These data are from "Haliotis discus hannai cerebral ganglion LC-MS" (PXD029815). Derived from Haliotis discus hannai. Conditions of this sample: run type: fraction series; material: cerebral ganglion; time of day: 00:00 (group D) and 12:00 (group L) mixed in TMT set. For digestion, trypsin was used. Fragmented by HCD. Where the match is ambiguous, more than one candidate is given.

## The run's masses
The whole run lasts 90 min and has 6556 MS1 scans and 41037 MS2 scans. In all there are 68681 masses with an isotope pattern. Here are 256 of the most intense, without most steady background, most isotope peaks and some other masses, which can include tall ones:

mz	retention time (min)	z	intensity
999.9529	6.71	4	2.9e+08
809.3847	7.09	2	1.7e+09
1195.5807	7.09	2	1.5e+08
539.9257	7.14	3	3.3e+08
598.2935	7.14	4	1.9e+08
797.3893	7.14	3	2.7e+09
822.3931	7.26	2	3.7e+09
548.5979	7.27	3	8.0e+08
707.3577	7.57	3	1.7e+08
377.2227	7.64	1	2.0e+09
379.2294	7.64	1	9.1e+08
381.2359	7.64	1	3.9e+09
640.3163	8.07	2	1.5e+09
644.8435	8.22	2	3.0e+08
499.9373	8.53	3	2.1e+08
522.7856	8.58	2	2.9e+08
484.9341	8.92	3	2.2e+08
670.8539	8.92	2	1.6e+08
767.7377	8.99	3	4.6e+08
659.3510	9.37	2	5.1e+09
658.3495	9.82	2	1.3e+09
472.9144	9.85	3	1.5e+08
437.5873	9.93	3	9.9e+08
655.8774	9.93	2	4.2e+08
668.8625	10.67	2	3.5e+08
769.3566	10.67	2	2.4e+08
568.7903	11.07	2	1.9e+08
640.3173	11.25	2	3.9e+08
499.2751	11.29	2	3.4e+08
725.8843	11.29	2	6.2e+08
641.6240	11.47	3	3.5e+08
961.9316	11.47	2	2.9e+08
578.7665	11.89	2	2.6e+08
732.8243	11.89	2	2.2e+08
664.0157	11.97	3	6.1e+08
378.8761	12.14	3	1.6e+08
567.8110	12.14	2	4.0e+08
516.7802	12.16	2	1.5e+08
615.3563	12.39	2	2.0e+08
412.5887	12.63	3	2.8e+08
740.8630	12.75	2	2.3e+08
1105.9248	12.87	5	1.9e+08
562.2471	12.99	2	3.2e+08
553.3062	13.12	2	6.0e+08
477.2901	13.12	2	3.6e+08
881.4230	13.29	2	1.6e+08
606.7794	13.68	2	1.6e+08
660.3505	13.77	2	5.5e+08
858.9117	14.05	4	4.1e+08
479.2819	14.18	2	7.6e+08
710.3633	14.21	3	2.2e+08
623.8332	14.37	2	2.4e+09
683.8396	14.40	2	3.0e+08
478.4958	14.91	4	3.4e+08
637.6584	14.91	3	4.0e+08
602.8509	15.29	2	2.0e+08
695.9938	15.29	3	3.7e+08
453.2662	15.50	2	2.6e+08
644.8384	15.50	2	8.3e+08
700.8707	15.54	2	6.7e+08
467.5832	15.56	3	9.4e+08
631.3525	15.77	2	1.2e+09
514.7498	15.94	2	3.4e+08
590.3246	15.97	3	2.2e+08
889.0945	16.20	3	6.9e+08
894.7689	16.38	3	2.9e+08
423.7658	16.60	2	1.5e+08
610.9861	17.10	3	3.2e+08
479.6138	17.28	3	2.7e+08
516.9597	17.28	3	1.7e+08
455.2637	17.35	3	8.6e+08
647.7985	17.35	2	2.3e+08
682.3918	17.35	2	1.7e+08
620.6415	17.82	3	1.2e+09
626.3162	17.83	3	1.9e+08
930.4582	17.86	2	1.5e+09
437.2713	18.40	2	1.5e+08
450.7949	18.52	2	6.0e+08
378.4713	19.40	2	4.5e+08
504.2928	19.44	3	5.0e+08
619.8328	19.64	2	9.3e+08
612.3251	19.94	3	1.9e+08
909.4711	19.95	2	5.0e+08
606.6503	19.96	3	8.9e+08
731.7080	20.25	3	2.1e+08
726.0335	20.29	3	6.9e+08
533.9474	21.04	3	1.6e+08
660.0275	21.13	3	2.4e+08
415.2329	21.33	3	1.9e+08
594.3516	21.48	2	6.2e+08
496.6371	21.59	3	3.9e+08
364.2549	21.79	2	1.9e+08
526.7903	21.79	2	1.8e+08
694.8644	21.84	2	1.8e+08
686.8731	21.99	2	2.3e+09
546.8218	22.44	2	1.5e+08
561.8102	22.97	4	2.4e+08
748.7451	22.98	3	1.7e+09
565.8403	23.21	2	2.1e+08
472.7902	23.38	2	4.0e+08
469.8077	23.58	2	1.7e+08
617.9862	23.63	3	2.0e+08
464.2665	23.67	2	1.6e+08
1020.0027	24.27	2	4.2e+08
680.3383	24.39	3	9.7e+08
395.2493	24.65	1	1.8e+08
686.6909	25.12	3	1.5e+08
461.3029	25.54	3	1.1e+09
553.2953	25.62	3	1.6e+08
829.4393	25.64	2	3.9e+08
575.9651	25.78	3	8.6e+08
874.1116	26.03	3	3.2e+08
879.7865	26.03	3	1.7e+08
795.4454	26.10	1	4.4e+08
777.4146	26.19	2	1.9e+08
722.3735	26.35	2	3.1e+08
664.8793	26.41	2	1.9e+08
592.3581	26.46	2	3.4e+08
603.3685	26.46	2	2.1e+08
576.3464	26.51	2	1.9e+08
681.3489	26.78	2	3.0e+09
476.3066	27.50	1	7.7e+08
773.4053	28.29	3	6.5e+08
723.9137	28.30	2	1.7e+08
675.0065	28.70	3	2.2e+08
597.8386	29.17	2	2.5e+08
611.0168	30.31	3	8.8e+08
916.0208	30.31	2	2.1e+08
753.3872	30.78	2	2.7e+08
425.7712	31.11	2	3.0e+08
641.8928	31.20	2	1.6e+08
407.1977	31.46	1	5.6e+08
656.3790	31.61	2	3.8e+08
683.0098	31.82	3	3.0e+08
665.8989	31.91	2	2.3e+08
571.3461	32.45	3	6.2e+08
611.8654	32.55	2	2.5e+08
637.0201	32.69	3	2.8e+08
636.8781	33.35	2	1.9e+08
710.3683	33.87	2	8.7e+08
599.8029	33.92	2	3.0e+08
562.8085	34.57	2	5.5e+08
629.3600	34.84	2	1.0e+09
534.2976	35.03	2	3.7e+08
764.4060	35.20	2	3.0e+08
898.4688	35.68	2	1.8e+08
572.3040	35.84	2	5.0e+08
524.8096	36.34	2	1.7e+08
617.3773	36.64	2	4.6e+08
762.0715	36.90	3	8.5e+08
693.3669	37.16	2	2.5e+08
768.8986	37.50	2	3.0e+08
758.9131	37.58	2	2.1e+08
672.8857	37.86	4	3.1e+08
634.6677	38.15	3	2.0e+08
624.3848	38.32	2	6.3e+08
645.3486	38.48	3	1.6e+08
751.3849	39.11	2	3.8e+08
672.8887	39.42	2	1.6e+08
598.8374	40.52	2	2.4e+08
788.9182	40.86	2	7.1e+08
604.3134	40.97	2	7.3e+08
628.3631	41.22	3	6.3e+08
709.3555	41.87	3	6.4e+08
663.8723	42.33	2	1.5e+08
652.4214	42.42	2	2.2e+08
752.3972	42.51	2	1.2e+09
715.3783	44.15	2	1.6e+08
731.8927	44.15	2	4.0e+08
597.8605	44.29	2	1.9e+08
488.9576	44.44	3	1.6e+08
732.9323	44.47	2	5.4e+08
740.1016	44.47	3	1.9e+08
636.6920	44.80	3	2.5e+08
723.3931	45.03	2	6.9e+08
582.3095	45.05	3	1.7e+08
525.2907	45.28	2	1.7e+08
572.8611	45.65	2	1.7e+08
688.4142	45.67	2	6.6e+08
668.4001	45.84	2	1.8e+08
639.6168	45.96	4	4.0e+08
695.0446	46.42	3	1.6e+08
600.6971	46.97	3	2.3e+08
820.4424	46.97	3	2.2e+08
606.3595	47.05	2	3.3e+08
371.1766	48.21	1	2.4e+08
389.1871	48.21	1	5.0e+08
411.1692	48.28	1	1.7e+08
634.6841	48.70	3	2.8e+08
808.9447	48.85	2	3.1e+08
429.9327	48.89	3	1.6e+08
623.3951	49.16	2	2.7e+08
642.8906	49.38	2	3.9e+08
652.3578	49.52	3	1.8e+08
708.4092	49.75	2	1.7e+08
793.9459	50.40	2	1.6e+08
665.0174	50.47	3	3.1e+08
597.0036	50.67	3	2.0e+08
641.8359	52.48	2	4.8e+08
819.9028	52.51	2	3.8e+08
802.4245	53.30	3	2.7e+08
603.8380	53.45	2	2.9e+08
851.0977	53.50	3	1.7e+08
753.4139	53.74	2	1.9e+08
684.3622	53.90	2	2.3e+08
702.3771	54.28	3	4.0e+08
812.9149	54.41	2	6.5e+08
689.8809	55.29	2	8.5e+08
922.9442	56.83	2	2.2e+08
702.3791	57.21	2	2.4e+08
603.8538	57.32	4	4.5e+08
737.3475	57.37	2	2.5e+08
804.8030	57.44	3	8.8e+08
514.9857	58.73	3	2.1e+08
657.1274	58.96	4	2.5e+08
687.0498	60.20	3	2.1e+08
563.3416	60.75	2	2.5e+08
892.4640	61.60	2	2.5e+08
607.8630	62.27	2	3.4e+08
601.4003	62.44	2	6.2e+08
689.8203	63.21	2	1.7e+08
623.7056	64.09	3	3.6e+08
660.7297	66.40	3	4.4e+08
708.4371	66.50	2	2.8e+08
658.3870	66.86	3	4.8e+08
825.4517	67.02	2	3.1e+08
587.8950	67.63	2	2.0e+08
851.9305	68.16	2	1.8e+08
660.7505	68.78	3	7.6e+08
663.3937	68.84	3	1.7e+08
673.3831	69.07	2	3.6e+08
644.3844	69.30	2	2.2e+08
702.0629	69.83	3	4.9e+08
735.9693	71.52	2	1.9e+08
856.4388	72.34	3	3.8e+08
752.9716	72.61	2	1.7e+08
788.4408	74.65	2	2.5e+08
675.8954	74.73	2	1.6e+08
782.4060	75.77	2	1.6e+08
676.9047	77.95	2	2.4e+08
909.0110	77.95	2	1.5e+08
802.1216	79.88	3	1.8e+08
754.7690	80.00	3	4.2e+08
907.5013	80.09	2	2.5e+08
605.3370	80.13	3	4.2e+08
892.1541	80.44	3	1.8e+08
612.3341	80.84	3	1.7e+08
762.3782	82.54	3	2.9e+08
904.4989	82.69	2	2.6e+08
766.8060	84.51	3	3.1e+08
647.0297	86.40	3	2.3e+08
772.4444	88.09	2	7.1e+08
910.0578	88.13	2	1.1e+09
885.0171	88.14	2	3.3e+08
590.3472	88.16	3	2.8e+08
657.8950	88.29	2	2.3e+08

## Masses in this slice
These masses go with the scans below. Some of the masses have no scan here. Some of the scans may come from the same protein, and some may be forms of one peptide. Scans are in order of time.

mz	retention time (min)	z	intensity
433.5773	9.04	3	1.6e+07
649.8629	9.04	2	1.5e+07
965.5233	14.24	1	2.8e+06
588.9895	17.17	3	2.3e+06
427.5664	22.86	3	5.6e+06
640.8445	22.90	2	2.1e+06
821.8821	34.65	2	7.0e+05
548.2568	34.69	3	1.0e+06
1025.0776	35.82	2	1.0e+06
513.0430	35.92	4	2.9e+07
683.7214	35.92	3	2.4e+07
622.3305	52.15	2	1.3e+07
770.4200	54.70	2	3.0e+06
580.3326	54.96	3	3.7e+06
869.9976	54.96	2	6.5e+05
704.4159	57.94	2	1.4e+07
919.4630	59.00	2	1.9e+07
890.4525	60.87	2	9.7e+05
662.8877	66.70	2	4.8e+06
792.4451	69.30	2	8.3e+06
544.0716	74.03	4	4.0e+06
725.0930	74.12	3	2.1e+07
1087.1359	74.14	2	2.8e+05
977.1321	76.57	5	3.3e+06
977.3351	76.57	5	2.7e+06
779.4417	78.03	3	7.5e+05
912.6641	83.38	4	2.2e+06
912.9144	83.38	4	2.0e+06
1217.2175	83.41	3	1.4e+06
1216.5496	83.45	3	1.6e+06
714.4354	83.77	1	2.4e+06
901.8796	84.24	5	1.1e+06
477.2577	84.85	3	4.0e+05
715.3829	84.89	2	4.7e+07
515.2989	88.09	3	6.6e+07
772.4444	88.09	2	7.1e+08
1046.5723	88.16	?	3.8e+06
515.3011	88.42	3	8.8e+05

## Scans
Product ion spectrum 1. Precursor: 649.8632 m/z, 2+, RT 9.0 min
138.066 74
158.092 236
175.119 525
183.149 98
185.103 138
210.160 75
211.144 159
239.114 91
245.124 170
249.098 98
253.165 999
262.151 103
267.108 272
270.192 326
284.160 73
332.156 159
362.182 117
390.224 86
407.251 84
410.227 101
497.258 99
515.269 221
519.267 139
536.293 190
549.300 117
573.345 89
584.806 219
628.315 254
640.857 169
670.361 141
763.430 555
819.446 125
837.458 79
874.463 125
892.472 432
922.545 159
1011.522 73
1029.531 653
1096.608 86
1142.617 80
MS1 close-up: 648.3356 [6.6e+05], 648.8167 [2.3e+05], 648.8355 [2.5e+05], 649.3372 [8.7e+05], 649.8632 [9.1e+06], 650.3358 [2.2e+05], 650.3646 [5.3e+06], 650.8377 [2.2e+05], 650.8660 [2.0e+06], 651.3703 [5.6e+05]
Putative peptide: IRHELTSLSSR [very high]
Matched peaks:
b2-NH3+: 253.165
y9+: 1029.531
y7+: 763.430
y1+: 175.119
y8+: 892.472
b2+: 270.192
int HE: 267.108
y1-NH3+: 158.092
y9++: 515.269
y10-NH3++: 584.806
b4+: 536.293
y2-NH3+: 245.124
prec-H2O++: 640.857
y3-NH3+: 332.156
b4-NH3+: 519.267
y8-H2O+: 874.463
b7-H2O+: 819.446
y5+: 549.300
y2+: 262.151
b7-H2O++: 410.227
int HE-H2O: 249.098
int HE-CO: 239.114
b3-NH3+: 390.224
b3+: 407.251
b7+: 837.458
y9-H2O+: 1011.522

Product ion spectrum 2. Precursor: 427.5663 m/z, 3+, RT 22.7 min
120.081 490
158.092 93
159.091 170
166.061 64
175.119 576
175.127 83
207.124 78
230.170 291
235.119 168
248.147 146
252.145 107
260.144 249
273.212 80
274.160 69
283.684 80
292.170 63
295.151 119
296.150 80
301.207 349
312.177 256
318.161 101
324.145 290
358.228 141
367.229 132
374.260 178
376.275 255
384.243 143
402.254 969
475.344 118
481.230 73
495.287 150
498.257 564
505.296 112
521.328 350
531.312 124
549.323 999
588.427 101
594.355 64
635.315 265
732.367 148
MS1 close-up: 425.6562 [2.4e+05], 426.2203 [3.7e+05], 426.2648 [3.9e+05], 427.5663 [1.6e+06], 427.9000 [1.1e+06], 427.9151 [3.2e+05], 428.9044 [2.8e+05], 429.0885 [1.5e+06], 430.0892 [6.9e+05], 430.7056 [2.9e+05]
Putative peptide: (+229.16)-ATFPHWHR [very high]
Matched peaks:
b3+: 549.323
b2+: 402.254
y1+: 175.119
y3+: 498.257
F immonium: 120.081
a3+: 521.328
b1+: 301.207
cleaved tag: 230.170
int HW: 324.145
y4+: 635.315
y2+: 312.177
a2+: 374.260
W immonium: 159.091
int PH: 235.119
y5+: 732.367
b2-H2O+: 384.243
b3-H2O+: 531.312
y2-NH3+: 295.151
y4++: 318.161
y1-NH3+: 158.092
int HW-CO: 296.150
a1+: 273.212
int PH-CO: 207.124
y3-NH3+: 481.230

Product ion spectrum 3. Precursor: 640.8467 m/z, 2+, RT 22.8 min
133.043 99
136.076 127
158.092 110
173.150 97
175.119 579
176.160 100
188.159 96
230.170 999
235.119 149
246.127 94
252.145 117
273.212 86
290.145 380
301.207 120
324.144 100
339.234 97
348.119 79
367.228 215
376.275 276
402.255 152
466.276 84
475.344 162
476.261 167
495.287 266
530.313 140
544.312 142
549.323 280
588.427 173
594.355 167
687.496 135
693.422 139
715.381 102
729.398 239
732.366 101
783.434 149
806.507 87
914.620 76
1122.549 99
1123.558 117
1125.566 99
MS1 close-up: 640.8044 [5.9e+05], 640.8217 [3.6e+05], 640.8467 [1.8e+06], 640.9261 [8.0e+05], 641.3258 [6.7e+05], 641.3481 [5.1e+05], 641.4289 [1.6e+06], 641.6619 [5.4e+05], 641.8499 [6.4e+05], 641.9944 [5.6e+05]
The same neutral mass as scan 2, at another charge and at about the same time. Recurring here: scan 2's b1+, b2+, b3+, y1+ and y5+.
Putative peptide: (+229.16)-ATFPHWHR [very high]
Matched peaks:
cleaved tag: 230.170
y1+: 175.119
b3+: 549.323
b2+: 402.255
b5+: 783.434
b1+: 301.207
y1-NH3+: 158.092
y5+: 732.366
a1+: 273.212

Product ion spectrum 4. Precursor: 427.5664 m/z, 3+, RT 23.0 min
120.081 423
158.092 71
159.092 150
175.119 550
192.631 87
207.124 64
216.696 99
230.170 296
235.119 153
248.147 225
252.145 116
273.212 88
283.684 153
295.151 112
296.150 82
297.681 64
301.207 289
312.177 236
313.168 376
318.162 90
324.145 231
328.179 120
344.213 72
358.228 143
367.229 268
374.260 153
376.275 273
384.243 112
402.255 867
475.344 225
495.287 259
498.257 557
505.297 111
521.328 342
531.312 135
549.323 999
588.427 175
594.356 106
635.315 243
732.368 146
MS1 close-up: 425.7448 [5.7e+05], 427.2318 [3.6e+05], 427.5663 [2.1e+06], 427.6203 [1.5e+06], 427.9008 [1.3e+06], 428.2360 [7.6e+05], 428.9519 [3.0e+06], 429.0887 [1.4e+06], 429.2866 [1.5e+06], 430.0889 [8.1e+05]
Same precursor as scan 2 and at about the same time. Shared peaks include scan 2's b2+, b3+, y1+, y2+, y3+, y4+, y4++ and y5+.
Putative peptide: (+229.16)-ATFPHWHR [very high]
Matched peaks:
b3+: 549.323
b2+: 402.255
y3+: 498.257
y1+: 175.119
F immonium: 120.081
a3+: 521.328
cleaved tag: 230.170
b1+: 301.207
y4+: 635.315
y2+: 312.177
int HW: 324.145
int PH: 235.119
a2+: 374.260
W immonium: 159.092
y5+: 732.368
b3-H2O+: 531.312
y2-NH3+: 295.151
b2-H2O+: 384.243
y4++: 318.162
a1+: 273.212
int HW-CO: 296.150
y1-NH3+: 158.092
int PH-CO: 207.124

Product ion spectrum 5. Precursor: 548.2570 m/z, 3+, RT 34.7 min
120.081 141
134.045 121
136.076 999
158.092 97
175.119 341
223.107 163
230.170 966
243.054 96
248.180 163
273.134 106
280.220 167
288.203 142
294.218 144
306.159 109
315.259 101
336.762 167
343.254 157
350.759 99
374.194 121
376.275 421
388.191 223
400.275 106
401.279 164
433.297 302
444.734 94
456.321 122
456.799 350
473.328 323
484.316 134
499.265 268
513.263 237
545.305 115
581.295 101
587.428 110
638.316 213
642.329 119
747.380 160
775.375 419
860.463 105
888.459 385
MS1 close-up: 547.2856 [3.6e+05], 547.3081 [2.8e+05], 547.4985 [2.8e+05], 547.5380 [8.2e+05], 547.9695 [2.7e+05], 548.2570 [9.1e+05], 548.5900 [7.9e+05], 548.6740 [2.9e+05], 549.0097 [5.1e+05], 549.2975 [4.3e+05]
Putative peptide: (+229.16)-YGMGHLHYASYD [very high]
Matched peaks:
Y immonium: 136.076
cleaved tag: 230.170
b5+: 775.375
b6+: 888.459
b7++: 513.263
b5++: 388.191
b4+: 638.316
a5+: 747.380
y1+: 134.045
a6+: 860.463
b3+: 581.295
b6++: 444.734

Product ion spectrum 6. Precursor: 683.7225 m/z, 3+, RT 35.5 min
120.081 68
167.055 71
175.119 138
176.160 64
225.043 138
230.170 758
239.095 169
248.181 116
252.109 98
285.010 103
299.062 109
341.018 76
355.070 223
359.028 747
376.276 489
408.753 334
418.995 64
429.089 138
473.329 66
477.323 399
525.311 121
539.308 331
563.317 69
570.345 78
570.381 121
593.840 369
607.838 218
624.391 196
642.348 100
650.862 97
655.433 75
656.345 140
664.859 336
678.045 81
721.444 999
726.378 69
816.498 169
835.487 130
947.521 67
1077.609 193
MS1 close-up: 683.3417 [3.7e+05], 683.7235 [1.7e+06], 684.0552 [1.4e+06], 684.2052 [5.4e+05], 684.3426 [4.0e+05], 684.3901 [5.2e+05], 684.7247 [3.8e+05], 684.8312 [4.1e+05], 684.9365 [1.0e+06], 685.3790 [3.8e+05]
Putative peptide: (+229.16)-NK(+229.16)DFNHNPFTK(+229.16) [very high]
Matched peaks:
y4+: 721.444
cleaved tag: 230.170
y1+: 376.276
y2+: 477.323
b7++: 664.859
b3++: 408.753
b5++: 539.308
b6++: 607.838
y3+: 624.391
b5+: 1077.609
b3+: 816.498
b7-NH3++: 656.345
y5+: 835.487
int NH: 252.109
prec-NH3+++: 678.045
F immonium: 120.081

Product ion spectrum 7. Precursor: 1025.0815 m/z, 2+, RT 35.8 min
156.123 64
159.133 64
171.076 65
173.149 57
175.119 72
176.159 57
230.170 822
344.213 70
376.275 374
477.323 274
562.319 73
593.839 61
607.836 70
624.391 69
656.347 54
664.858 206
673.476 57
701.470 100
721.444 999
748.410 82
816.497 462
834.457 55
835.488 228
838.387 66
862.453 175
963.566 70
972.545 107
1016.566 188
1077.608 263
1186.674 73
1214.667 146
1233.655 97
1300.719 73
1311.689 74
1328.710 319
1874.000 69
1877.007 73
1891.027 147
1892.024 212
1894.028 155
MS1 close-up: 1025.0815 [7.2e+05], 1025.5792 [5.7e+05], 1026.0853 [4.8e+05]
The same neutral mass as scan 6, at another charge and at about the same time. Recurring here: that scan's b5+, b6++, b7++, y1+, y2+, y3+, y4+ and y5+.
Putative peptide: (+229.16)-NK(+229.16)DFNHNPFTK(+229.16) [very high]
Matched peaks:
y4+: 721.444
cleaved tag: 230.170
b3+: 816.497
y1+: 376.275
b7+: 1328.710
y2+: 477.323
b5+: 1077.608
y5+: 835.488
b7++: 664.858
prec-NH3++: 1016.566
b6+: 1214.667
y6+: 972.545
b2+: 701.470
y8+: 1233.655
b7-NH3+: 1311.689
a7+: 1300.719
a6+: 1186.674
b6++: 607.836
b1+: 344.213
b4+: 963.566
y3+: 624.391
a2+: 673.476
b7-NH3++: 656.347

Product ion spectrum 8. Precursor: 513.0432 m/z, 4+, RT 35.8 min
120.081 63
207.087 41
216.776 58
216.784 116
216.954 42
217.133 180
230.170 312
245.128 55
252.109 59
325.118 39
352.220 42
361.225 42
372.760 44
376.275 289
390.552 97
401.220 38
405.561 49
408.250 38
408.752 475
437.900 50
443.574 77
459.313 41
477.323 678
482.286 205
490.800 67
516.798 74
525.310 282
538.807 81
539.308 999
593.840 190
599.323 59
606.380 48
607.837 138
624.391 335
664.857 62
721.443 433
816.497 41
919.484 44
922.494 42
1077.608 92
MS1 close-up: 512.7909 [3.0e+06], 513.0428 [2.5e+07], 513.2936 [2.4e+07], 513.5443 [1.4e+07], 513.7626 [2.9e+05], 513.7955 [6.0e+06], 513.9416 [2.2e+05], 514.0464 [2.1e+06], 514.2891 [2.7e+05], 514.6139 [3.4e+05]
The same neutral mass as scan 6, at another charge and at about the same time. Recurring here: that scan's b5+, b5++, b6++, b7++, y1+, y2+, y3+ and y4+.
Putative peptide: (+229.16)-NK(+229.16)DFNHNPFTK(+229.16) [very high]
Matched peaks:
b5++: 539.308
y2+: 477.323
b3++: 408.752
y4+: 721.443
y3+: 624.391
cleaved tag: 230.170
y1+: 376.275
b4++: 482.286
int PF-CO: 217.133
b6++: 607.837
b5+: 1077.608
b7+++: 443.574
F immonium: 120.081
b7++: 664.857
b6-NH3++: 599.323
int NH: 252.109
int PF: 245.128
b6+++: 405.561
y3-H2O+: 606.380
y4++: 361.225
y4-H2O++: 352.220
b3+: 816.497
y2-H2O+: 459.313

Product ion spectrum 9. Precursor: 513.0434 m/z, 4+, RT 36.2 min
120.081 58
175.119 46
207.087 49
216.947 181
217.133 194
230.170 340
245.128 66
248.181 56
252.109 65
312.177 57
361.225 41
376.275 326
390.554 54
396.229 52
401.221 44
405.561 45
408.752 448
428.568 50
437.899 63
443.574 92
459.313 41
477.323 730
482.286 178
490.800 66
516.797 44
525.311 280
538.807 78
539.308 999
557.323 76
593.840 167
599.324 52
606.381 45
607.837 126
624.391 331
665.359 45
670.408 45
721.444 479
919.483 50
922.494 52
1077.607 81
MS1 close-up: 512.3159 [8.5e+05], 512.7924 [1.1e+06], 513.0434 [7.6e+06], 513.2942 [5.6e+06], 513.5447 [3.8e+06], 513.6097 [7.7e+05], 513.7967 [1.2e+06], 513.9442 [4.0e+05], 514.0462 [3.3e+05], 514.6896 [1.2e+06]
The same precursor as scan 8 and at about the same time. The peaks in common include that scan's b6++, b6+++, b7+++, y1+, y2+, y3+, y4+ and y4++.
Putative peptide: (+229.16)-NK(+229.16)DFNHNPFTK(+229.16) [very high]
Matched peaks:
b5++: 539.308
y2+: 477.323
y4+: 721.444
b3++: 408.752
cleaved tag: 230.170
y3+: 624.391
y1+: 376.275
int PF-CO: 217.133
b4++: 482.286
b6++: 607.837
b7+++: 443.574
b5+: 1077.607
int PF: 245.128
int NH: 252.109
F immonium: 120.081
b6-NH3++: 599.324
y3-H2O+: 606.381
b6+++: 405.561
y2-H2O+: 459.313
y4++: 361.225

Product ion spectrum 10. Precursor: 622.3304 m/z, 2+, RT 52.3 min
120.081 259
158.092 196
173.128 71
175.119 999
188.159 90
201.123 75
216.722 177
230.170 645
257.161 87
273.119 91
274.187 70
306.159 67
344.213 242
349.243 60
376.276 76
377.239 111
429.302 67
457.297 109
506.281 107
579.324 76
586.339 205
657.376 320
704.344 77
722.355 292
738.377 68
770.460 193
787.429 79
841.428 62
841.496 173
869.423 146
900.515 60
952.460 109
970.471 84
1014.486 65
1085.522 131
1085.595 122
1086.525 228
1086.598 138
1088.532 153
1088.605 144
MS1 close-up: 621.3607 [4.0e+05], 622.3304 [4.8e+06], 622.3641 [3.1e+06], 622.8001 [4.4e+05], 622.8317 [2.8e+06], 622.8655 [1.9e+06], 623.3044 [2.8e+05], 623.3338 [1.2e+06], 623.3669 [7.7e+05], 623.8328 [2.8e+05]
Putative peptide: (+229.16)-FEN(+0.98)TFTVR [high]
Matched peaks:
y1+: 175.119
cleaved tag: 230.170
b4+: 722.355
F immonium: 120.081
y1-NH3+: 158.092
b5+: 869.423
b1+: 377.239
b6-H2O+: 952.460
b2+: 506.281
y2-NH3+: 257.161
b6+: 970.471
b4-H2O+: 704.344
int TV: 201.123
int TV-CO: 173.128
y2+: 274.187
y6+: 738.377
a5+: 841.428
a1+: 349.243

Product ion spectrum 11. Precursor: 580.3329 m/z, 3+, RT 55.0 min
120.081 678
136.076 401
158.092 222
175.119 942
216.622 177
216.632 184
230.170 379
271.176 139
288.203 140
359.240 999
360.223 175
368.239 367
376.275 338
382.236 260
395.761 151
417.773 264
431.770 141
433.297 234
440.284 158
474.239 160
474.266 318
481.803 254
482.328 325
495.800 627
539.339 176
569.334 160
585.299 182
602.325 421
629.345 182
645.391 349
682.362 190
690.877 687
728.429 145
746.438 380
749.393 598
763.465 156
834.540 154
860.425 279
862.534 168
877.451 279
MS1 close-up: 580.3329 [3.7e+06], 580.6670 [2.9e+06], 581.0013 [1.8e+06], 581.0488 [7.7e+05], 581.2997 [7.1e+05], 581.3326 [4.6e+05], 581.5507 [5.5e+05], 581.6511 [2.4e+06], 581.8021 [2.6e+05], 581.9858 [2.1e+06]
Putative peptide: (+229.16)-RLYTVQFQDALR [very high]
Matched peaks:
y3+: 359.240
y1+: 175.119
b9++: 690.877
F immonium: 120.081
b6++: 495.800
y6+: 749.393
y5+: 602.325
Y immonium: 136.076
b4-NH3+: 746.438
cleaved tag: 230.170
b3-NH3+: 645.391
b2-NH3+: 482.328
y4+: 474.266
y7-NH3+: 860.425
y7+: 877.451
b4++: 382.236
y1-NH3+: 158.092
b9-NH3++: 682.362
y5-NH3+: 585.299
b5+: 862.534
b7++: 569.334
b4+: 763.465
a5+: 834.540
b5++: 431.770
y2+: 288.203
y2-NH3+: 271.176

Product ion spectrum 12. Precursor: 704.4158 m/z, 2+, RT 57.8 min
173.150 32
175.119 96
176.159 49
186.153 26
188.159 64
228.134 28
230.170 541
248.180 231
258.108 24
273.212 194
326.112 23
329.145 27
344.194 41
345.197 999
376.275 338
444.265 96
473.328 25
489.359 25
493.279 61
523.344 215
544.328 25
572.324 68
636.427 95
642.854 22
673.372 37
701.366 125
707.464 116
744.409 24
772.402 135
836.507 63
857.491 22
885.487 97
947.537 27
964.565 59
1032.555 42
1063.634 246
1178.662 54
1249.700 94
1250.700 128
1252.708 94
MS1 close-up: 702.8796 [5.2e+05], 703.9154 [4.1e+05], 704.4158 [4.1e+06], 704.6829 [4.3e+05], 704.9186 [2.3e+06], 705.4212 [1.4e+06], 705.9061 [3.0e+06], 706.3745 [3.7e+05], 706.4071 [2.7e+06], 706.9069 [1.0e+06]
Putative peptide: (+229.16)-N(+0.98)VQEALFK(+229.16) [very high]
Matched peaks:
b1+: 345.197
cleaved tag: 230.170
y1+: 376.275
y7+: 1063.634
y2+: 523.344
b5+: 772.402
b4+: 701.366
y4+: 707.464
b6+: 885.487
b2+: 444.265
y3+: 636.427
b3+: 572.324
y5+: 836.507
y6+: 964.565
b7+: 1032.555
a4+: 673.372
int VQ: 228.134
int QEA: 329.145
y6-NH3+: 947.537
a3+: 544.328
int QE: 258.108
a5+: 744.409
a6+: 857.491

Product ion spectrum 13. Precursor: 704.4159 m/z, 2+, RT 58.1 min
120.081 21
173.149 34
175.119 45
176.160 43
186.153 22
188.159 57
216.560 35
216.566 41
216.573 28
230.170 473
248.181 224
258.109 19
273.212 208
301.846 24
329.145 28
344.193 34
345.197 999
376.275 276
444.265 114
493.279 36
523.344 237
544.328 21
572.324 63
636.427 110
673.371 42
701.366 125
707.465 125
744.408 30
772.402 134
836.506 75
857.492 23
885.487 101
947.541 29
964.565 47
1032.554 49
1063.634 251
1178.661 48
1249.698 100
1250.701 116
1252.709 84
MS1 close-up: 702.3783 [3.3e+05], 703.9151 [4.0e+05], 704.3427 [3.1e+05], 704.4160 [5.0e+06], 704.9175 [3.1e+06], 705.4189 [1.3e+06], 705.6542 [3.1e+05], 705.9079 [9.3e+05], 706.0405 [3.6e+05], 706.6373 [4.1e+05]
Same precursor as scan 12 and at about the same time. The peaks in common include that scan's b7+, y1+, y2+, y3+, y4+, y5+, y6+ and y7+.
Putative peptide: (+229.16)-N(+0.98)VQEALFK(+229.16) [very high]
Matched peaks:
b1+: 345.197
cleaved tag: 230.170
y1+: 376.275
y7+: 1063.634
y2+: 523.344
b5+: 772.402
b4+: 701.366
y4+: 707.465
b2+: 444.265
y3+: 636.427
b6+: 885.487
y5+: 836.506
b3+: 572.324
b7+: 1032.554
y6+: 964.565
a4+: 673.371
a5+: 744.408
y6-NH3+: 947.541
int QEA: 329.145
a6+: 857.492
a3+: 544.328
F immonium: 120.081
int QE: 258.109

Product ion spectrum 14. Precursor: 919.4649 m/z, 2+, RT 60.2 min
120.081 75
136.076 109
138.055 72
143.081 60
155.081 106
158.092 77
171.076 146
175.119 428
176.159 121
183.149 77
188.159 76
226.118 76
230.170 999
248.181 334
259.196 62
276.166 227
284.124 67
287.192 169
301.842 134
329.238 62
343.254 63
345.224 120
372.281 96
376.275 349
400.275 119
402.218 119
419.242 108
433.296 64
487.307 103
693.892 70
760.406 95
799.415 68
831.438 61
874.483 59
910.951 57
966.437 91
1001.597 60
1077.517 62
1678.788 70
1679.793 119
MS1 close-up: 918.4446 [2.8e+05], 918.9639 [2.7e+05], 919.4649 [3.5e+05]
Putative peptide: (+229.16)-GLSGSEANC(+57.02)AIELMR isolated at M+1 [very high]
Matched peaks:
cleaved tag: 230.170
y1+: 175.119
b1+: 287.192
b2+: 400.275
y3-NH3+: 402.218
y3+: 419.242
b3+: 487.307
a2+: 372.281
b6+: 760.406
y1-NH3+: 158.092
y9+: 1077.517
a1+: 259.196
b7+: 831.438

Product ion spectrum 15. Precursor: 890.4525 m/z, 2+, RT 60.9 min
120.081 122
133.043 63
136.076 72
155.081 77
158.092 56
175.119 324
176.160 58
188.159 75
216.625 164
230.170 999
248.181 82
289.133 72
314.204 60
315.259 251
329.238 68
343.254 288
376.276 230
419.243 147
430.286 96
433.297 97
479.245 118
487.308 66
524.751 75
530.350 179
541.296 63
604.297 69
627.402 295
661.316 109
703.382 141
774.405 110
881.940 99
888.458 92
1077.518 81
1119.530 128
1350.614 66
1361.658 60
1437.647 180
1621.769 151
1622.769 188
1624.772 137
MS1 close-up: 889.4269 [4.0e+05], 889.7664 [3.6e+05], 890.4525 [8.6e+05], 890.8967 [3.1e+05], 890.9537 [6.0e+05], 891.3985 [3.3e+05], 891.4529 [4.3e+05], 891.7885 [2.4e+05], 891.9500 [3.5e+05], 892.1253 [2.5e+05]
Putative peptide: (+229.16)-LSGSEANC(+57.02)AIELMR [very high]
Matched peaks:
cleaved tag: 230.170
y1+: 175.119
b1+: 343.254
a1+: 315.259
y13+: 1437.647
y3+: 419.243
b5+: 703.382
b9+: 1119.530
prec-NH3++: 881.940
b2+: 430.286
b7+: 888.458
y9+: 1077.518
y2-NH3+: 289.133
b3+: 487.308
y12+: 1350.614
C(cam) immonium: 133.043
b11+: 1361.658
y1-NH3+: 158.092

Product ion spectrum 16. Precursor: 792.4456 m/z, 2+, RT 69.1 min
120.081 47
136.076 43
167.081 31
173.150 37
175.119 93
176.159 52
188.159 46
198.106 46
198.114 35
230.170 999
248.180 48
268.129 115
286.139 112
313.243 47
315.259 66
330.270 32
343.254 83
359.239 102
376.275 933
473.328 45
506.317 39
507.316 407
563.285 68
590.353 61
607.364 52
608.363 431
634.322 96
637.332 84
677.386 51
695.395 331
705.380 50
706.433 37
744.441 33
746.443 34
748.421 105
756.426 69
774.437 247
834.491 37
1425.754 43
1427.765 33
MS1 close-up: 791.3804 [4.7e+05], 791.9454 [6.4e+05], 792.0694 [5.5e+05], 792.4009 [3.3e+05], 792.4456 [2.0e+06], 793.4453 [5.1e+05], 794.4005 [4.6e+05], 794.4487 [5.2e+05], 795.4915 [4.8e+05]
Putative peptide: (+229.16)-LYTVQFQDALR isolated at M+1 [high]
Matched peaks:
cleaved tag: 230.170
b3+ 13C: 608.363
b2+ 13C: 507.316
y3+: 359.239
y1+: 175.119
b1+: 343.254
a1+: 315.259
b3+: 607.364
F immonium: 120.081
Y immonium: 136.076
b2+: 506.317
b5+: 834.491
b4+: 706.433

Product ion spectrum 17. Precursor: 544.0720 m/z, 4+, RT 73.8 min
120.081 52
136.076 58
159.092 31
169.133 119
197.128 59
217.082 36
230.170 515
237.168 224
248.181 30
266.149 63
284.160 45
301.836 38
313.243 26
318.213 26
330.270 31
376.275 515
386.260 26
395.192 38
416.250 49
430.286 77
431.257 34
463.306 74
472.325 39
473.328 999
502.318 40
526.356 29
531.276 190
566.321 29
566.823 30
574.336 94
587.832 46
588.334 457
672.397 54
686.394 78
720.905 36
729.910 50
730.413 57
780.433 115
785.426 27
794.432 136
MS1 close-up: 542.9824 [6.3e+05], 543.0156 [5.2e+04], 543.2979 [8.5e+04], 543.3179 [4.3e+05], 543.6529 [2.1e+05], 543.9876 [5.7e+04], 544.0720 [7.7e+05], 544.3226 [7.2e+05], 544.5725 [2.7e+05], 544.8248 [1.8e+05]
Putative peptide: (+229.16)-WDWTK(+229.16)PVSELPK(+229.16) [very high]
Matched peaks:
y2+: 473.328
cleaved tag: 230.170
y1+: 376.275
b5++: 588.334
y2++: 237.168
b2+: 531.276
b9++: 794.432
int PV-CO: 169.133
b7++: 686.394
int PVS-H2O: 266.149
int PV: 197.128
b8++ 13C: 730.413
b8++: 729.910
b1+: 416.250
int PVS: 284.160
int SE: 217.082
b8-H2O++: 720.905
W immonium: 159.092
b9-H2O++: 785.426

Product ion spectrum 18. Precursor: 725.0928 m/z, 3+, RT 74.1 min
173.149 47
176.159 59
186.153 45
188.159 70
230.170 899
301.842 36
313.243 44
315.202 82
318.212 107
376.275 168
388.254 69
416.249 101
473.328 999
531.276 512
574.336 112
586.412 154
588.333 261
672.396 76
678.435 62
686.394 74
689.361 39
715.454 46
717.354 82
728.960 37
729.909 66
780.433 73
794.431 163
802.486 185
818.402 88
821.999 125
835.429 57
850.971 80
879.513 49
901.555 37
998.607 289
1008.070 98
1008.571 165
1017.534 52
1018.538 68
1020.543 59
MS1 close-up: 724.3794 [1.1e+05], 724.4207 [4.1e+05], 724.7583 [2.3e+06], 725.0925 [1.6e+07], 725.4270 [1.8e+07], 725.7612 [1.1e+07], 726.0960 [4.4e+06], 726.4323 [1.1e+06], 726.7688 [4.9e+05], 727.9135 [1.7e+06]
Same neutral mass as scan 17, at another charge and at about the same time. The peaks in common include that scan's b1+, b2+, b5++, b7++, b8++, b9++, y1+ and y2+.
Putative peptide: (+229.16)-WDWTK(+229.16)PVSELPK(+229.16) [very high]
Matched peaks:
y2+: 473.328
cleaved tag: 230.170
b2+: 531.276
y7+: 998.607
b5++: 588.333
y5+: 802.486
y1+: 376.275
b9++: 794.431
y3+: 586.412
y10++: 821.999
b1+: 416.249
b4+: 818.402
b3+: 717.354
b10++: 850.971
b7++: 686.394
a1+: 388.254
b8++: 729.909
y8++: 678.435
y11++: 879.513
y4+: 715.454
a3+: 689.361
y6+: 901.555
y9++: 728.960

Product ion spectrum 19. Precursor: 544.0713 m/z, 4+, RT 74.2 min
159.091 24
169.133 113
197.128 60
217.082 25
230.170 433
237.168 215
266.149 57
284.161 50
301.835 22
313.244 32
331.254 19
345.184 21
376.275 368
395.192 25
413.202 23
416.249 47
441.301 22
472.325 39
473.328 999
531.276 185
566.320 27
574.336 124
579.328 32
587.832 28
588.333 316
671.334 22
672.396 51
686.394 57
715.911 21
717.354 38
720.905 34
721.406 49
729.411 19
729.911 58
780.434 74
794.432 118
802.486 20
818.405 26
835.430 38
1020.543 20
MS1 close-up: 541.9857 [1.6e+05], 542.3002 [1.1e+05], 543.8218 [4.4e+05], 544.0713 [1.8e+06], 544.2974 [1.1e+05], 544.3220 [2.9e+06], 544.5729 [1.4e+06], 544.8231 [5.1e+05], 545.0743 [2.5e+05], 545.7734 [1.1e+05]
The same neutral mass as scan 18, at another charge and at about the same time. Shared peaks include scan 18's b4+, b5++, b7++, b8++, b9++, y1+, y2+ and y5+.
Putative peptide: (+229.16)-WDWTK(+229.16)PVSELPK(+229.16) [very high]
Matched peaks:
y2+: 473.328
cleaved tag: 230.170
y1+: 376.275
b5++: 588.333
y2++: 237.168
b2+: 531.276
b9++: 794.432
int PV-CO: 169.133
int PV: 197.128
b8++: 729.911
b7++: 686.394
int PVS-H2O: 266.149
int PVS: 284.161
b8-H2O++ 13C: 721.406
b1+: 416.249
b3+: 717.354
b8-H2O++: 720.905
b5-H2O++: 579.328
b4+: 818.405
int SE: 217.082
W immonium: 159.091
int PVSE: 413.202
y5+: 802.486

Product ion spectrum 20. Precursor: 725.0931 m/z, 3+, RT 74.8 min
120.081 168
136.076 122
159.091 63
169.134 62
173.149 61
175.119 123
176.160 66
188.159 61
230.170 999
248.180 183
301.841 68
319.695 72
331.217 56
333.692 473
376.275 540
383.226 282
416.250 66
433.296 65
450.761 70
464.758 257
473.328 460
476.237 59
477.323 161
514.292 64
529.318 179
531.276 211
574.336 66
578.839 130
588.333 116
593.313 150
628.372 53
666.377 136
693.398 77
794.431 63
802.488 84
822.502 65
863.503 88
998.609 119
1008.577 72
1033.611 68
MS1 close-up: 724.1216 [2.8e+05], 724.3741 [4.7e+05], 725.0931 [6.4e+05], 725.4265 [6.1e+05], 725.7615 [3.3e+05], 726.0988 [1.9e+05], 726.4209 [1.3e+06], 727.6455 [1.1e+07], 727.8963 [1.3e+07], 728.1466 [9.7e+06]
The same precursor as scan 18. Shared peaks include scan 18's b1+, b2+, b5++, b9++, y1+, y2+, y5+ and y7+.
Putative peptide: (+229.16)-WDWTK(+229.16)PVSELPK(+229.16) [very high]
Matched peaks:
cleaved tag: 230.170
y1+: 376.275
y2+: 473.328
b2+: 531.276
y7+: 998.609
b5++: 588.333
y5+: 802.488
b1+: 416.250
W immonium: 159.091
b9++: 794.431

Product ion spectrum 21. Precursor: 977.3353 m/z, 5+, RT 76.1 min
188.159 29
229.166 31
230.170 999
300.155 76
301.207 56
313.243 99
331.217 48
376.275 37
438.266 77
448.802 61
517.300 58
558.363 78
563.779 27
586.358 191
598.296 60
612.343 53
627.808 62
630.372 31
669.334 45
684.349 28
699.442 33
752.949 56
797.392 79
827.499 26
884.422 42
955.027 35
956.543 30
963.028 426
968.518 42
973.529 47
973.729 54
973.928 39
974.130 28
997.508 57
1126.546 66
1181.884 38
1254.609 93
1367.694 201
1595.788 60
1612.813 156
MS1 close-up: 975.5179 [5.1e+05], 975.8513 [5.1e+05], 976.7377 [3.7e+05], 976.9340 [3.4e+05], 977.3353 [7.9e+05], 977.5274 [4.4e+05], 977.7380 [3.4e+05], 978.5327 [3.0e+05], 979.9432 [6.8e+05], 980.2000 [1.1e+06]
Putative peptide: (+229.16)-TPLK(+229.16)PFSFGAPYNLNSHTQEFSK(+229.16)PEDTFDYK(+229.16)K(+229.16) isolated at M+3 [low]
Matched peaks:
cleaved tag: 230.170
y3++: 448.802
b10++: 752.949
b1+: 331.217
y1+: 376.275
y6++: 630.372

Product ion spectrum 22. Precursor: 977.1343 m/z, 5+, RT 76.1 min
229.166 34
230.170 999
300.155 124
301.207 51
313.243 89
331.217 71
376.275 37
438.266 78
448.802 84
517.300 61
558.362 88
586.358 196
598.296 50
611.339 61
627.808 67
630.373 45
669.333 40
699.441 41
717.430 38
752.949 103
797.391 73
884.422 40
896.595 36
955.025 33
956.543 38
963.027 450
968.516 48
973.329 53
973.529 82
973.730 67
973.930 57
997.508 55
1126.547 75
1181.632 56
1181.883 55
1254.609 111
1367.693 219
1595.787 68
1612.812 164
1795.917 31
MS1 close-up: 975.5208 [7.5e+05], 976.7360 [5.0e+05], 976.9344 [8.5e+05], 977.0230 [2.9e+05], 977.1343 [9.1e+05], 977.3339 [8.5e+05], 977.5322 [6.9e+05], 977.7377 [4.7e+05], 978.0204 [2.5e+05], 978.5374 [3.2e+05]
Putative peptide: (+229.16)-TPLK(+229.16)PFSFGAPYNLNSHTQEFSK(+229.16)PEDTFDYK(+229.16)K(+229.16) isolated at M+2 [low]
Matched peaks:
cleaved tag: 230.170
b10++: 752.949
y3++: 448.802
prec-NH3^5 13C: 973.529
b1+: 331.217
prec-NH3^5 13C2: 973.730
prec-NH3^5 13C3: 973.930
prec-NH3^5: 973.329
y6++: 630.373
b9++: 717.430
y1+: 376.275
y3+: 896.595

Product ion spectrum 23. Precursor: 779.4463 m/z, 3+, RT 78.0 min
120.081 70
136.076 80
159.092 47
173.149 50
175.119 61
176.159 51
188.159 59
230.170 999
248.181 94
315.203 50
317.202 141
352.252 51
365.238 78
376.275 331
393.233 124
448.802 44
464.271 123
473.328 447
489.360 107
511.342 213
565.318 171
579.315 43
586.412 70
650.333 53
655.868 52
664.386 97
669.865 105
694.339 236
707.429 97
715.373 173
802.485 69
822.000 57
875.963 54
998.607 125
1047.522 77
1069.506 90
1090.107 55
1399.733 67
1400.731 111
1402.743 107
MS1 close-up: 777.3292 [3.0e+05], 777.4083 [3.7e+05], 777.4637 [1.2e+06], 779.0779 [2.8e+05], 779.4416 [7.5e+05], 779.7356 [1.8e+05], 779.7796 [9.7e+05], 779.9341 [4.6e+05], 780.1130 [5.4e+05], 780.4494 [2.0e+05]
Against scan 17, this peptide measures about 163.06 Da heavier. The peaks in common include scan 17's y1+ and y2+. Moved by the same mass, divided by the ion's charge: that scan's b1+ to 579.315 (b2+ here), b2+ to 694.339 (b3+ here), b5++ to 669.865 (b6++ here), b9++ to 875.963 (b10++ here).
Putative peptide: (+229.16)-YWDWTK(+229.16)PVSELPK(+229.16) [very high]
Matched peaks:
cleaved tag: 230.170
y2+: 473.328
y1+: 376.275
b3+: 694.339
y7+: 998.607
b1+: 393.233
b6++: 669.865
Y immonium: 136.076
a1+: 365.238
y3+: 586.412
y5+: 802.485
y10++: 822.000
b10++: 875.963
W immonium: 159.092
b2+: 579.315

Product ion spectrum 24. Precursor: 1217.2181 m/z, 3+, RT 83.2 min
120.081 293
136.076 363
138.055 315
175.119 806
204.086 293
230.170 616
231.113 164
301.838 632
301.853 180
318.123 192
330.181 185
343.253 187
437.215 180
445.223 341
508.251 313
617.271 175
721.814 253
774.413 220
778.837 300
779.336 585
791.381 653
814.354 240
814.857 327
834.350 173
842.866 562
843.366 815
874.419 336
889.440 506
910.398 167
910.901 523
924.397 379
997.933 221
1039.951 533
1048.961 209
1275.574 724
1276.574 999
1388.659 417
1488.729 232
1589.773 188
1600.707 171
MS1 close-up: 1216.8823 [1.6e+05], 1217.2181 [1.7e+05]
Putative peptide: (+229.16)-IC(+57.02)RDDYTC(+57.02)ENAGYFTVLGGSAEM(+15.99)PWAFDR isolated at M+3 [high]
Matched peaks:
y12-CH4SO+ 13C: 1276.574
b12++ 13C: 843.366
y1+: 175.119
y12-CH4SO+: 1275.574
y6+: 791.381
cleaved tag: 230.170
b10++ 13C: 779.336
b12++: 842.866
b15-NH3++: 1039.951
b5+: 889.440
y13-CH4SO+: 1388.659
b13++: 924.397
Y immonium: 136.076
b5++: 445.223
y7-CH4SO+: 874.419
b11++ 13C: 814.857
y4+: 508.251
b10++: 778.837
F immonium: 120.081
b9++: 721.814
b11++: 814.354
b14++: 997.933
b4+: 774.413
b1+: 343.253
y3+: 437.215
int PWAFD: 617.271
b12-NH3++: 834.350

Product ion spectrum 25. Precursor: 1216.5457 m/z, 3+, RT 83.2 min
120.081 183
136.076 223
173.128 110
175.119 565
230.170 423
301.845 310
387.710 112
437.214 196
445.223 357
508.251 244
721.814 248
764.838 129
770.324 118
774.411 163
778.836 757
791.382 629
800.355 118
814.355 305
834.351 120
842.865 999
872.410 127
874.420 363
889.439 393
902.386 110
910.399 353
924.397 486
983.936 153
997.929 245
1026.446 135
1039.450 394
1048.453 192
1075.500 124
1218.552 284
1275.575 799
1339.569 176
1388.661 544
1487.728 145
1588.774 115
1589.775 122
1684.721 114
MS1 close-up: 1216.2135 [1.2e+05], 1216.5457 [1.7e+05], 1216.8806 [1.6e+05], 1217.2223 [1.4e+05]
Putative peptide: (+229.16)-IC(+57.02)RDDYTC(+57.02)ENAGYFTVLGGSAEM(+15.99)PWAFDR isolated at M+1 [very high]
Matched peaks:
b12++: 842.865
y12-CH4SO+: 1275.575
b10++: 778.836
y6+: 791.382
y1+: 175.119
y13-CH4SO+: 1388.661
b13++: 924.397
cleaved tag: 230.170
b15-H2O++: 1039.450
b5+: 889.439
y7-CH4SO+: 874.420
b5++: 445.223
b11++: 814.355
y11-CH4SO+: 1218.552
b9++: 721.814
b14++: 997.929
y4+: 508.251
Y immonium: 136.076
y3+: 437.214
b15++: 1048.453
F immonium: 120.081
y12+: 1339.569
b4+: 774.411
y14-CH4SO+: 1487.728
b5-NH3+: 872.410
y15-CH4SO+ 13C: 1589.775
b12-NH3++: 834.351
b10-NH3++: 770.324
y15-CH4SO+: 1588.774
b12+: 1684.721
b4++: 387.710

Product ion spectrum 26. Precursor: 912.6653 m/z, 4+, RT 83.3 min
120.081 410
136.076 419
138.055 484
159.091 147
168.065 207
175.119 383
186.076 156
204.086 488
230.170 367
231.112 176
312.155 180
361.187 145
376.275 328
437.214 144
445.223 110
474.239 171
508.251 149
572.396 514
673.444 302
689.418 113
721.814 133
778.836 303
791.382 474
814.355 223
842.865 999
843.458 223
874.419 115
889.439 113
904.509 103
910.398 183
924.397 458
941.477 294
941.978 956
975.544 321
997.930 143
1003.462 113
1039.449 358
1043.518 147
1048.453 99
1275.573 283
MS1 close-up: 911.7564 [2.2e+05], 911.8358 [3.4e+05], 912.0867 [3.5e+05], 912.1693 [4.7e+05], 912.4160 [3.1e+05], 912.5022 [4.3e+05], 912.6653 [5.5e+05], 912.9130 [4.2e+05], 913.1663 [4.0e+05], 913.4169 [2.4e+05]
Putative peptide: (+229.16)-IC(+57.02)RDDYTC(+57.02)ENAGYFTVLGGSAEM(+15.99)PWAFDR isolated at M+1 [high]
Matched peaks:
b12++: 842.865
y6+: 791.382
b13++: 924.397
Y immonium: 136.076
F immonium: 120.081
y1+: 175.119
cleaved tag: 230.170
b15-H2O++: 1039.449
b10++: 778.836
y12-CH4SO+: 1275.573
b11++: 814.355
y4+: 508.251
W immonium: 159.091
y3+: 437.214
b14++: 997.930
b9++: 721.814
y7-CH4SO+: 874.419
y8-CH4SO+: 1003.462
b5+: 889.439
b5++: 445.223
b15++: 1048.453

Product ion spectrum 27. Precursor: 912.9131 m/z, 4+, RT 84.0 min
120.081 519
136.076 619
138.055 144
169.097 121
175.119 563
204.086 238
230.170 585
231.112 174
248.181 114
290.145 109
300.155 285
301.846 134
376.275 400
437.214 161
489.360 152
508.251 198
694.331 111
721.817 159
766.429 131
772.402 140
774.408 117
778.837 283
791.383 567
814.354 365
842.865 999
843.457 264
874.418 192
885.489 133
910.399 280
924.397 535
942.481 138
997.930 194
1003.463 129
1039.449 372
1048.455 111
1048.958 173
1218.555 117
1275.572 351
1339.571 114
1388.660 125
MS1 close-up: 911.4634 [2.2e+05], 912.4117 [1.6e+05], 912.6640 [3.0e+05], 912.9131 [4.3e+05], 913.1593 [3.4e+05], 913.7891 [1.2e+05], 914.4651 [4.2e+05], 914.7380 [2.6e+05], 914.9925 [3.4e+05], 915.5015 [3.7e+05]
Putative peptide: (+229.16)-IC(+57.02)RDDYTC(+57.02)ENAGYFTVLGGSAEM(+15.99)PWAFDR isolated at M+2 [very high]
Matched peaks:
b12++: 842.865
Y immonium: 136.076
cleaved tag: 230.170
y6+: 791.383
y1+: 175.119
b13++: 924.397
F immonium: 120.081
b15-H2O++: 1039.449
b11++: 814.354
y12-CH4SO+: 1275.572
b10++: 778.837
y4+: 508.251
b14++: 997.930
y7-CH4SO+: 874.418
b15++ 13C: 1048.958
y3+: 437.214
b9++: 721.817
y8-CH4SO+: 1003.463
y13-CH4SO+: 1388.660
b4+: 774.408
y11-CH4SO+: 1218.555
y12+: 1339.571
y5+: 694.331
b15++: 1048.455
y2+: 290.145

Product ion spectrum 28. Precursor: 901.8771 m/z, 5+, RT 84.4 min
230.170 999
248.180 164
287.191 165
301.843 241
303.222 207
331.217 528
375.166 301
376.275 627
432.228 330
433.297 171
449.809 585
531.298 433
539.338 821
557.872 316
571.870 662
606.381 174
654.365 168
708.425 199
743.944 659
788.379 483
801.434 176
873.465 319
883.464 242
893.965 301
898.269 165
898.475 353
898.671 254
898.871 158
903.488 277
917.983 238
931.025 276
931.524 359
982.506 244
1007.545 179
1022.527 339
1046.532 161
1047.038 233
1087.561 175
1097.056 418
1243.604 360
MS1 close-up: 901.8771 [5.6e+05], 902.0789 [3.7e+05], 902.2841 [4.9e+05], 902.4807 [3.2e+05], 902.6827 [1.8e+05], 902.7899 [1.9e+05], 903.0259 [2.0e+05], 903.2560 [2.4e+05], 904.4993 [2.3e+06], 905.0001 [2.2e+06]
Putative peptide: (+229.16)-TPLK(+229.16)PFSFGAPYN(-17.03)LNSHTQEFSK(+229.16)PEDTFDYK(+229.16) [very low]
Matched peaks:
cleaved tag: 230.170
y2+: 539.338
b6++: 571.870
b10-H2O++: 743.944
y1+: 376.275
b4++: 449.809
b1+: 331.217
y14++: 1097.056
y8+: 1243.604
b13++: 931.524
prec-NH3^5: 898.475
prec-NH3^5 13C: 898.671
y12++: 982.506
y11++: 917.983
y13++ 13C: 1047.038
a1+: 303.222
b9-H2O++: 708.425
y4+: 801.434
b7-H2O++: 606.381
y3+: 654.365
prec-H2O^5: 898.269
y13++: 1046.532
prec-NH3^5 13C2: 898.871

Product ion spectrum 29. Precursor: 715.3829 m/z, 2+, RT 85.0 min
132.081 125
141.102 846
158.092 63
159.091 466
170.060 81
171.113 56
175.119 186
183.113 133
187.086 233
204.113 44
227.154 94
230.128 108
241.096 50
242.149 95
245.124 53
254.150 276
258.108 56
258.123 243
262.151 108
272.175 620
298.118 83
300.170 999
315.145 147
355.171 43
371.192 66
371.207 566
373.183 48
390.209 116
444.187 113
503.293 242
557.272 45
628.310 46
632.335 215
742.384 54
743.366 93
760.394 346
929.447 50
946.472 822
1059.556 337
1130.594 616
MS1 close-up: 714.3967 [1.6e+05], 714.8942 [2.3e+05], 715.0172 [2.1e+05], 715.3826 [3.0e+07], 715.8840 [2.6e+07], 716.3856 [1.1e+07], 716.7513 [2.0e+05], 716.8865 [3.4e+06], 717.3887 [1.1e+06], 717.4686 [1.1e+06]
Putative peptide: IWAIWQELQSR [very high]
Matched peaks:
b2+: 300.170
y7+: 946.472
a2+: 272.175
y9+: 1130.594
b3+: 371.207
W immonium: 159.091
y6+: 760.394
y8+: 1059.556
int WA: 258.123
y4+: 503.293
y5+: 632.335
y1+: 175.119
int WQ: 315.145
y3+: 390.209
int WQE: 444.187
int WA-CO: 230.128
y2+: 262.151
int LQ: 242.149
y6-NH3+: 743.366
int QEL: 371.192
y1-NH3+: 158.092
int QE: 258.108
y6-H2O+: 742.384
y2-NH3+: 245.124
y7-NH3+: 929.447
y3-NH3+: 373.183
int IWQE: 557.272

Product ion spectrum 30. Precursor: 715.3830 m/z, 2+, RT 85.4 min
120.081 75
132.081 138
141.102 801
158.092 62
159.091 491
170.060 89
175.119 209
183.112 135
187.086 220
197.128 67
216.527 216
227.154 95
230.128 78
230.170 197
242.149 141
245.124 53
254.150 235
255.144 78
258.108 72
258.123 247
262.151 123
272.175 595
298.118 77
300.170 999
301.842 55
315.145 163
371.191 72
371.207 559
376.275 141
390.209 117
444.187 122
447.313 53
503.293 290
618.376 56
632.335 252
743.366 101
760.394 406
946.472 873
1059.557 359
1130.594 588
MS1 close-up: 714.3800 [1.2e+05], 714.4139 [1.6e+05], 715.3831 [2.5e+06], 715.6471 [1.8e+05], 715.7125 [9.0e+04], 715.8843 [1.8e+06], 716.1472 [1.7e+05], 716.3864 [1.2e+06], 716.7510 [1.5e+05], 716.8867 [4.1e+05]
Same precursor as scan 29 and at about the same time. Shared peaks include that scan's y2+, y3+, y4+, y5+, y6+, y7+, y8+ and y9+.
Putative peptide: IWAIWQELQSR [very high]
Matched peaks:
b2+: 300.170
y7+: 946.472
a2+: 272.175
y9+: 1130.594
b3+: 371.207
W immonium: 159.091
y6+: 760.394
y8+: 1059.557
y4+: 503.293
y5+: 632.335
int WA: 258.123
y1+: 175.119
int WQ: 315.145
int LQ: 242.149
y2+: 262.151
int WQE: 444.187
y3+: 390.209
y6-NH3+: 743.366
int WA-CO: 230.128
int QEL: 371.191
int QE: 258.108
y1-NH3+: 158.092
y2-NH3+: 245.124

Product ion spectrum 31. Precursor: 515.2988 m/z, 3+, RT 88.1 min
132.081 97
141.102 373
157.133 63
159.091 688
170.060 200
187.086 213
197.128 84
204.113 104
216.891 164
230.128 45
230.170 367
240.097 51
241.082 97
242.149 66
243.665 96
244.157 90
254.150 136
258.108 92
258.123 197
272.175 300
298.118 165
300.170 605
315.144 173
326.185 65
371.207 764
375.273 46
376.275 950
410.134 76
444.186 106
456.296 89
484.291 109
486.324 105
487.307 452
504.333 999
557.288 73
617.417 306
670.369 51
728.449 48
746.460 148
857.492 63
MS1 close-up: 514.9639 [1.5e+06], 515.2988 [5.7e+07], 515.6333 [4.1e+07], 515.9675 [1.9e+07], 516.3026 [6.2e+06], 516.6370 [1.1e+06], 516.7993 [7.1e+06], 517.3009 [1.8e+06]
Putative peptide: IWAIWQELQK(+229.16) [very high]
Matched peaks:
y2+: 504.333
y1+: 376.275
b3+: 371.207
W immonium: 159.091
b2+: 300.170
y2-NH3+: 487.307
cleaved tag: 230.170
y3+: 617.417
a2+: 272.175
int WA: 258.123
int WQ: 315.144
y4+: 746.460
b4+: 484.291
int WQE: 444.186
y2-H2O+: 486.324
int QE: 258.108
y2-NH3++: 244.157
a4+: 456.296
int WAIW: 557.288
int LQ: 242.149
y5-NH3+: 857.492
b5+: 670.369
int QE-H2O: 240.097
y4-H2O+: 728.449
int WA-CO: 230.128

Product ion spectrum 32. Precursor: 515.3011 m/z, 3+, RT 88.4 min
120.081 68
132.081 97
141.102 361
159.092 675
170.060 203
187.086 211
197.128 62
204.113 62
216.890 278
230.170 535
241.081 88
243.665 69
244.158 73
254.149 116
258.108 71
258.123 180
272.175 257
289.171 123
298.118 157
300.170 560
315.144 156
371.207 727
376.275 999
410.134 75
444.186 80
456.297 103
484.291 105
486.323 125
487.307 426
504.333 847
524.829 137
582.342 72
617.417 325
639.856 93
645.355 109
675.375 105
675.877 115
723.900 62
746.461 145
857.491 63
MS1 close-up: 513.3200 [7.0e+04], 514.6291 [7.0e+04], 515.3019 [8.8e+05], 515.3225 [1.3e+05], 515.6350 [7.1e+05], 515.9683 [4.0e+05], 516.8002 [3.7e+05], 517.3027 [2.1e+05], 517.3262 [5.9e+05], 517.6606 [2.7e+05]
Same precursor as scan 31 and at about the same time. Shared peaks include that scan's b2+, b3+, b4+, y1+, y2+, y3+ and y4+.
Putative peptide: IWAIWQELQK(+229.16) [very high]
Matched peaks:
y1+: 376.275
y2+: 504.333
b3+: 371.207
W immonium: 159.092
b2+: 300.170
cleaved tag: 230.170
y2-NH3+: 487.307
y3+: 617.417
a2+: 272.175
int WA: 258.123
int WQ: 315.144
y4+: 746.461
y2-H2O+: 486.323
b4+: 484.291
a4+: 456.297
int WQE: 444.186
y2-NH3++: 244.158
int QE: 258.108
y5-NH3+: 857.491

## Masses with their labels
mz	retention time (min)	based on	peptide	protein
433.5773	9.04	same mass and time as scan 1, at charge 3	IRHELTSLSSR	Hemocyanin type 1 (A0A7R6RYX0)
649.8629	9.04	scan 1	IRHELTSLSSR	Hemocyanin type 1 (A0A7R6RYX0)
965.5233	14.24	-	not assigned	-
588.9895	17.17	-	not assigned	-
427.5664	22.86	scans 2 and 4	(+229.16)-ATFPHWHR	Hemocyanin type 1 (A0A7R6RYX0)
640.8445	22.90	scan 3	(+229.16)-ATFPHWHR	Hemocyanin type 1 (A0A7R6RYX0)
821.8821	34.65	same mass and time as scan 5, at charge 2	(+229.16)-YGMGHLHYASYD	Hemocyanin type 1 (A0A7R6RYX0)
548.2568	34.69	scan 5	(+229.16)-YGMGHLHYASYD	Hemocyanin type 1 (A0A7R6RYX0)
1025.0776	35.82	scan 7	(+229.16)-NK(+229.16)DFNHNPFTK(+229.16)	Hemocyanin type 1 (A0A7R6RYX0)
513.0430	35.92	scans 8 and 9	(+229.16)-NK(+229.16)DFNHNPFTK(+229.16)	Hemocyanin type 1 (A0A7R6RYX0)
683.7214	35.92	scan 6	(+229.16)-NK(+229.16)DFNHNPFTK(+229.16)	Hemocyanin type 1 (A0A7R6RYX0)
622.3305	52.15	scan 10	(+229.16)-FEN(+0.98)TFTVR	Hemocyanin type 1 (A0A7R6RYX0)
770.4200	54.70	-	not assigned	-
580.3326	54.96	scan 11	(+229.16)-RLYTVQFQDALR	Hemocyanin type 1 (A0A7R6RYX0)
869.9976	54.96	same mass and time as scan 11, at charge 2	(+229.16)-RLYTVQFQDALR	Hemocyanin type 1 (A0A7R6RYX0)
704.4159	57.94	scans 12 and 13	(+229.16)-N(+0.98)VQEALFK(+229.16)	Hemocyanin type 1 (A0A7R6RYX0)
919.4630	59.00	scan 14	(+229.16)-GLSGSEANC(+57.02)AIELMR isolated at M+1	Hemocyanin type 1 (A0A7R6RYX0)
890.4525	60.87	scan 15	(+229.16)-LSGSEANC(+57.02)AIELMR	Hemocyanin type 1 (A0A7R6RYX0)
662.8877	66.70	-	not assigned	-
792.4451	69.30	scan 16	(+229.16)-LYTVQFQDALR isolated at M+1	Hemocyanin type 1 (A0A7R6RYX0)
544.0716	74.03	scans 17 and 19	(+229.16)-WDWTK(+229.16)PVSELPK(+229.16)	Hemocyanin type 1 (A0A7R6RYX0)
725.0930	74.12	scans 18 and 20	(+229.16)-WDWTK(+229.16)PVSELPK(+229.16)	Hemocyanin type 1 (A0A7R6RYX0)
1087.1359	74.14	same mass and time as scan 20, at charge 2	(+229.16)-WDWTK(+229.16)PVSELPK(+229.16)	Hemocyanin type 1 (A0A7R6RYX0)
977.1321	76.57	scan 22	(+229.16)-TPLK(+229.16)PFSFGAPYNLNSHTQEFSK(+229.16)PEDTFDYK(+229.16)K(+229.16) isolated at M+2 (uncertain)	Hemocyanin type 1 (A0A7R6RYX0), if the peptide is right
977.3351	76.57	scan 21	(+229.16)-TPLK(+229.16)PFSFGAPYNLNSHTQEFSK(+229.16)PEDTFDYK(+229.16)K(+229.16) isolated at M+3 (uncertain)	Hemocyanin type 1 (A0A7R6RYX0), if the peptide is right
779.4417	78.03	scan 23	(+229.16)-YWDWTK(+229.16)PVSELPK(+229.16)	Hemocyanin type 1 (A0A7R6RYX0)
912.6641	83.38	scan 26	(+229.16)-IC(+57.02)RDDYTC(+57.02)ENAGYFTVLGGSAEM(+15.99)PWAFDR isolated at M+1	Hemocyanin type 1 (A0A7R6RYX0)
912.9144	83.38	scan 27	(+229.16)-IC(+57.02)RDDYTC(+57.02)ENAGYFTVLGGSAEM(+15.99)PWAFDR isolated at M+2	Hemocyanin type 1 (A0A7R6RYX0)
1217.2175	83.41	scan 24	(+229.16)-IC(+57.02)RDDYTC(+57.02)ENAGYFTVLGGSAEM(+15.99)PWAFDR isolated at M+3	Hemocyanin type 1 (A0A7R6RYX0)
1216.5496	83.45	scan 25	(+229.16)-IC(+57.02)RDDYTC(+57.02)ENAGYFTVLGGSAEM(+15.99)PWAFDR isolated at M+1	Hemocyanin type 1 (A0A7R6RYX0)
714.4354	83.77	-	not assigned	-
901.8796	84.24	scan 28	(+229.16)-TPLK(+229.16)PFSFGAPYN(-17.03)LNSHTQEFSK(+229.16)PEDTFDYK(+229.16) (only a guess)	Hemocyanin type 1 (A0A7R6RYX0), if the peptide is right
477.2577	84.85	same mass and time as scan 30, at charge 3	IWAIWQELQSR	Hemocyanin type 1 (A0A7R6RYX0)
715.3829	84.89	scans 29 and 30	IWAIWQELQSR	Hemocyanin type 1 (A0A7R6RYX0)
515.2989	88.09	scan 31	IWAIWQELQK(+229.16)	Hemocyanin type 1 (A0A7R6RYX0)
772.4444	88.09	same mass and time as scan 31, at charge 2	IWAIWQELQK(+229.16)	Hemocyanin type 1 (A0A7R6RYX0)
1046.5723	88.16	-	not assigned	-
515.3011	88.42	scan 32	IWAIWQELQK(+229.16)	Hemocyanin type 1 (A0A7R6RYX0)

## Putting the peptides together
- Scans 1, 2, 3, 4, 5, 6, 7, 8, 9, 10, 11, 12, 13, 14, 15, 16, 17, 18, 19, 20, 23, 24, 25, 26, 27, 29, 30, 31 and 32: 15 peptides of Hemocyanin type 1 (A0A7R6RYX0, Haliotis discus). These scans cover residues 1753-1764, 1774-1786, 1879-1890, 1903-1912, 1915-1929, 2011-2039, 2103-2113, 2163-2170, 2230-2245, 2316-2326 and 2349-2359 of its 3420 residues. Scans 21, 22 and 28 may belong here too.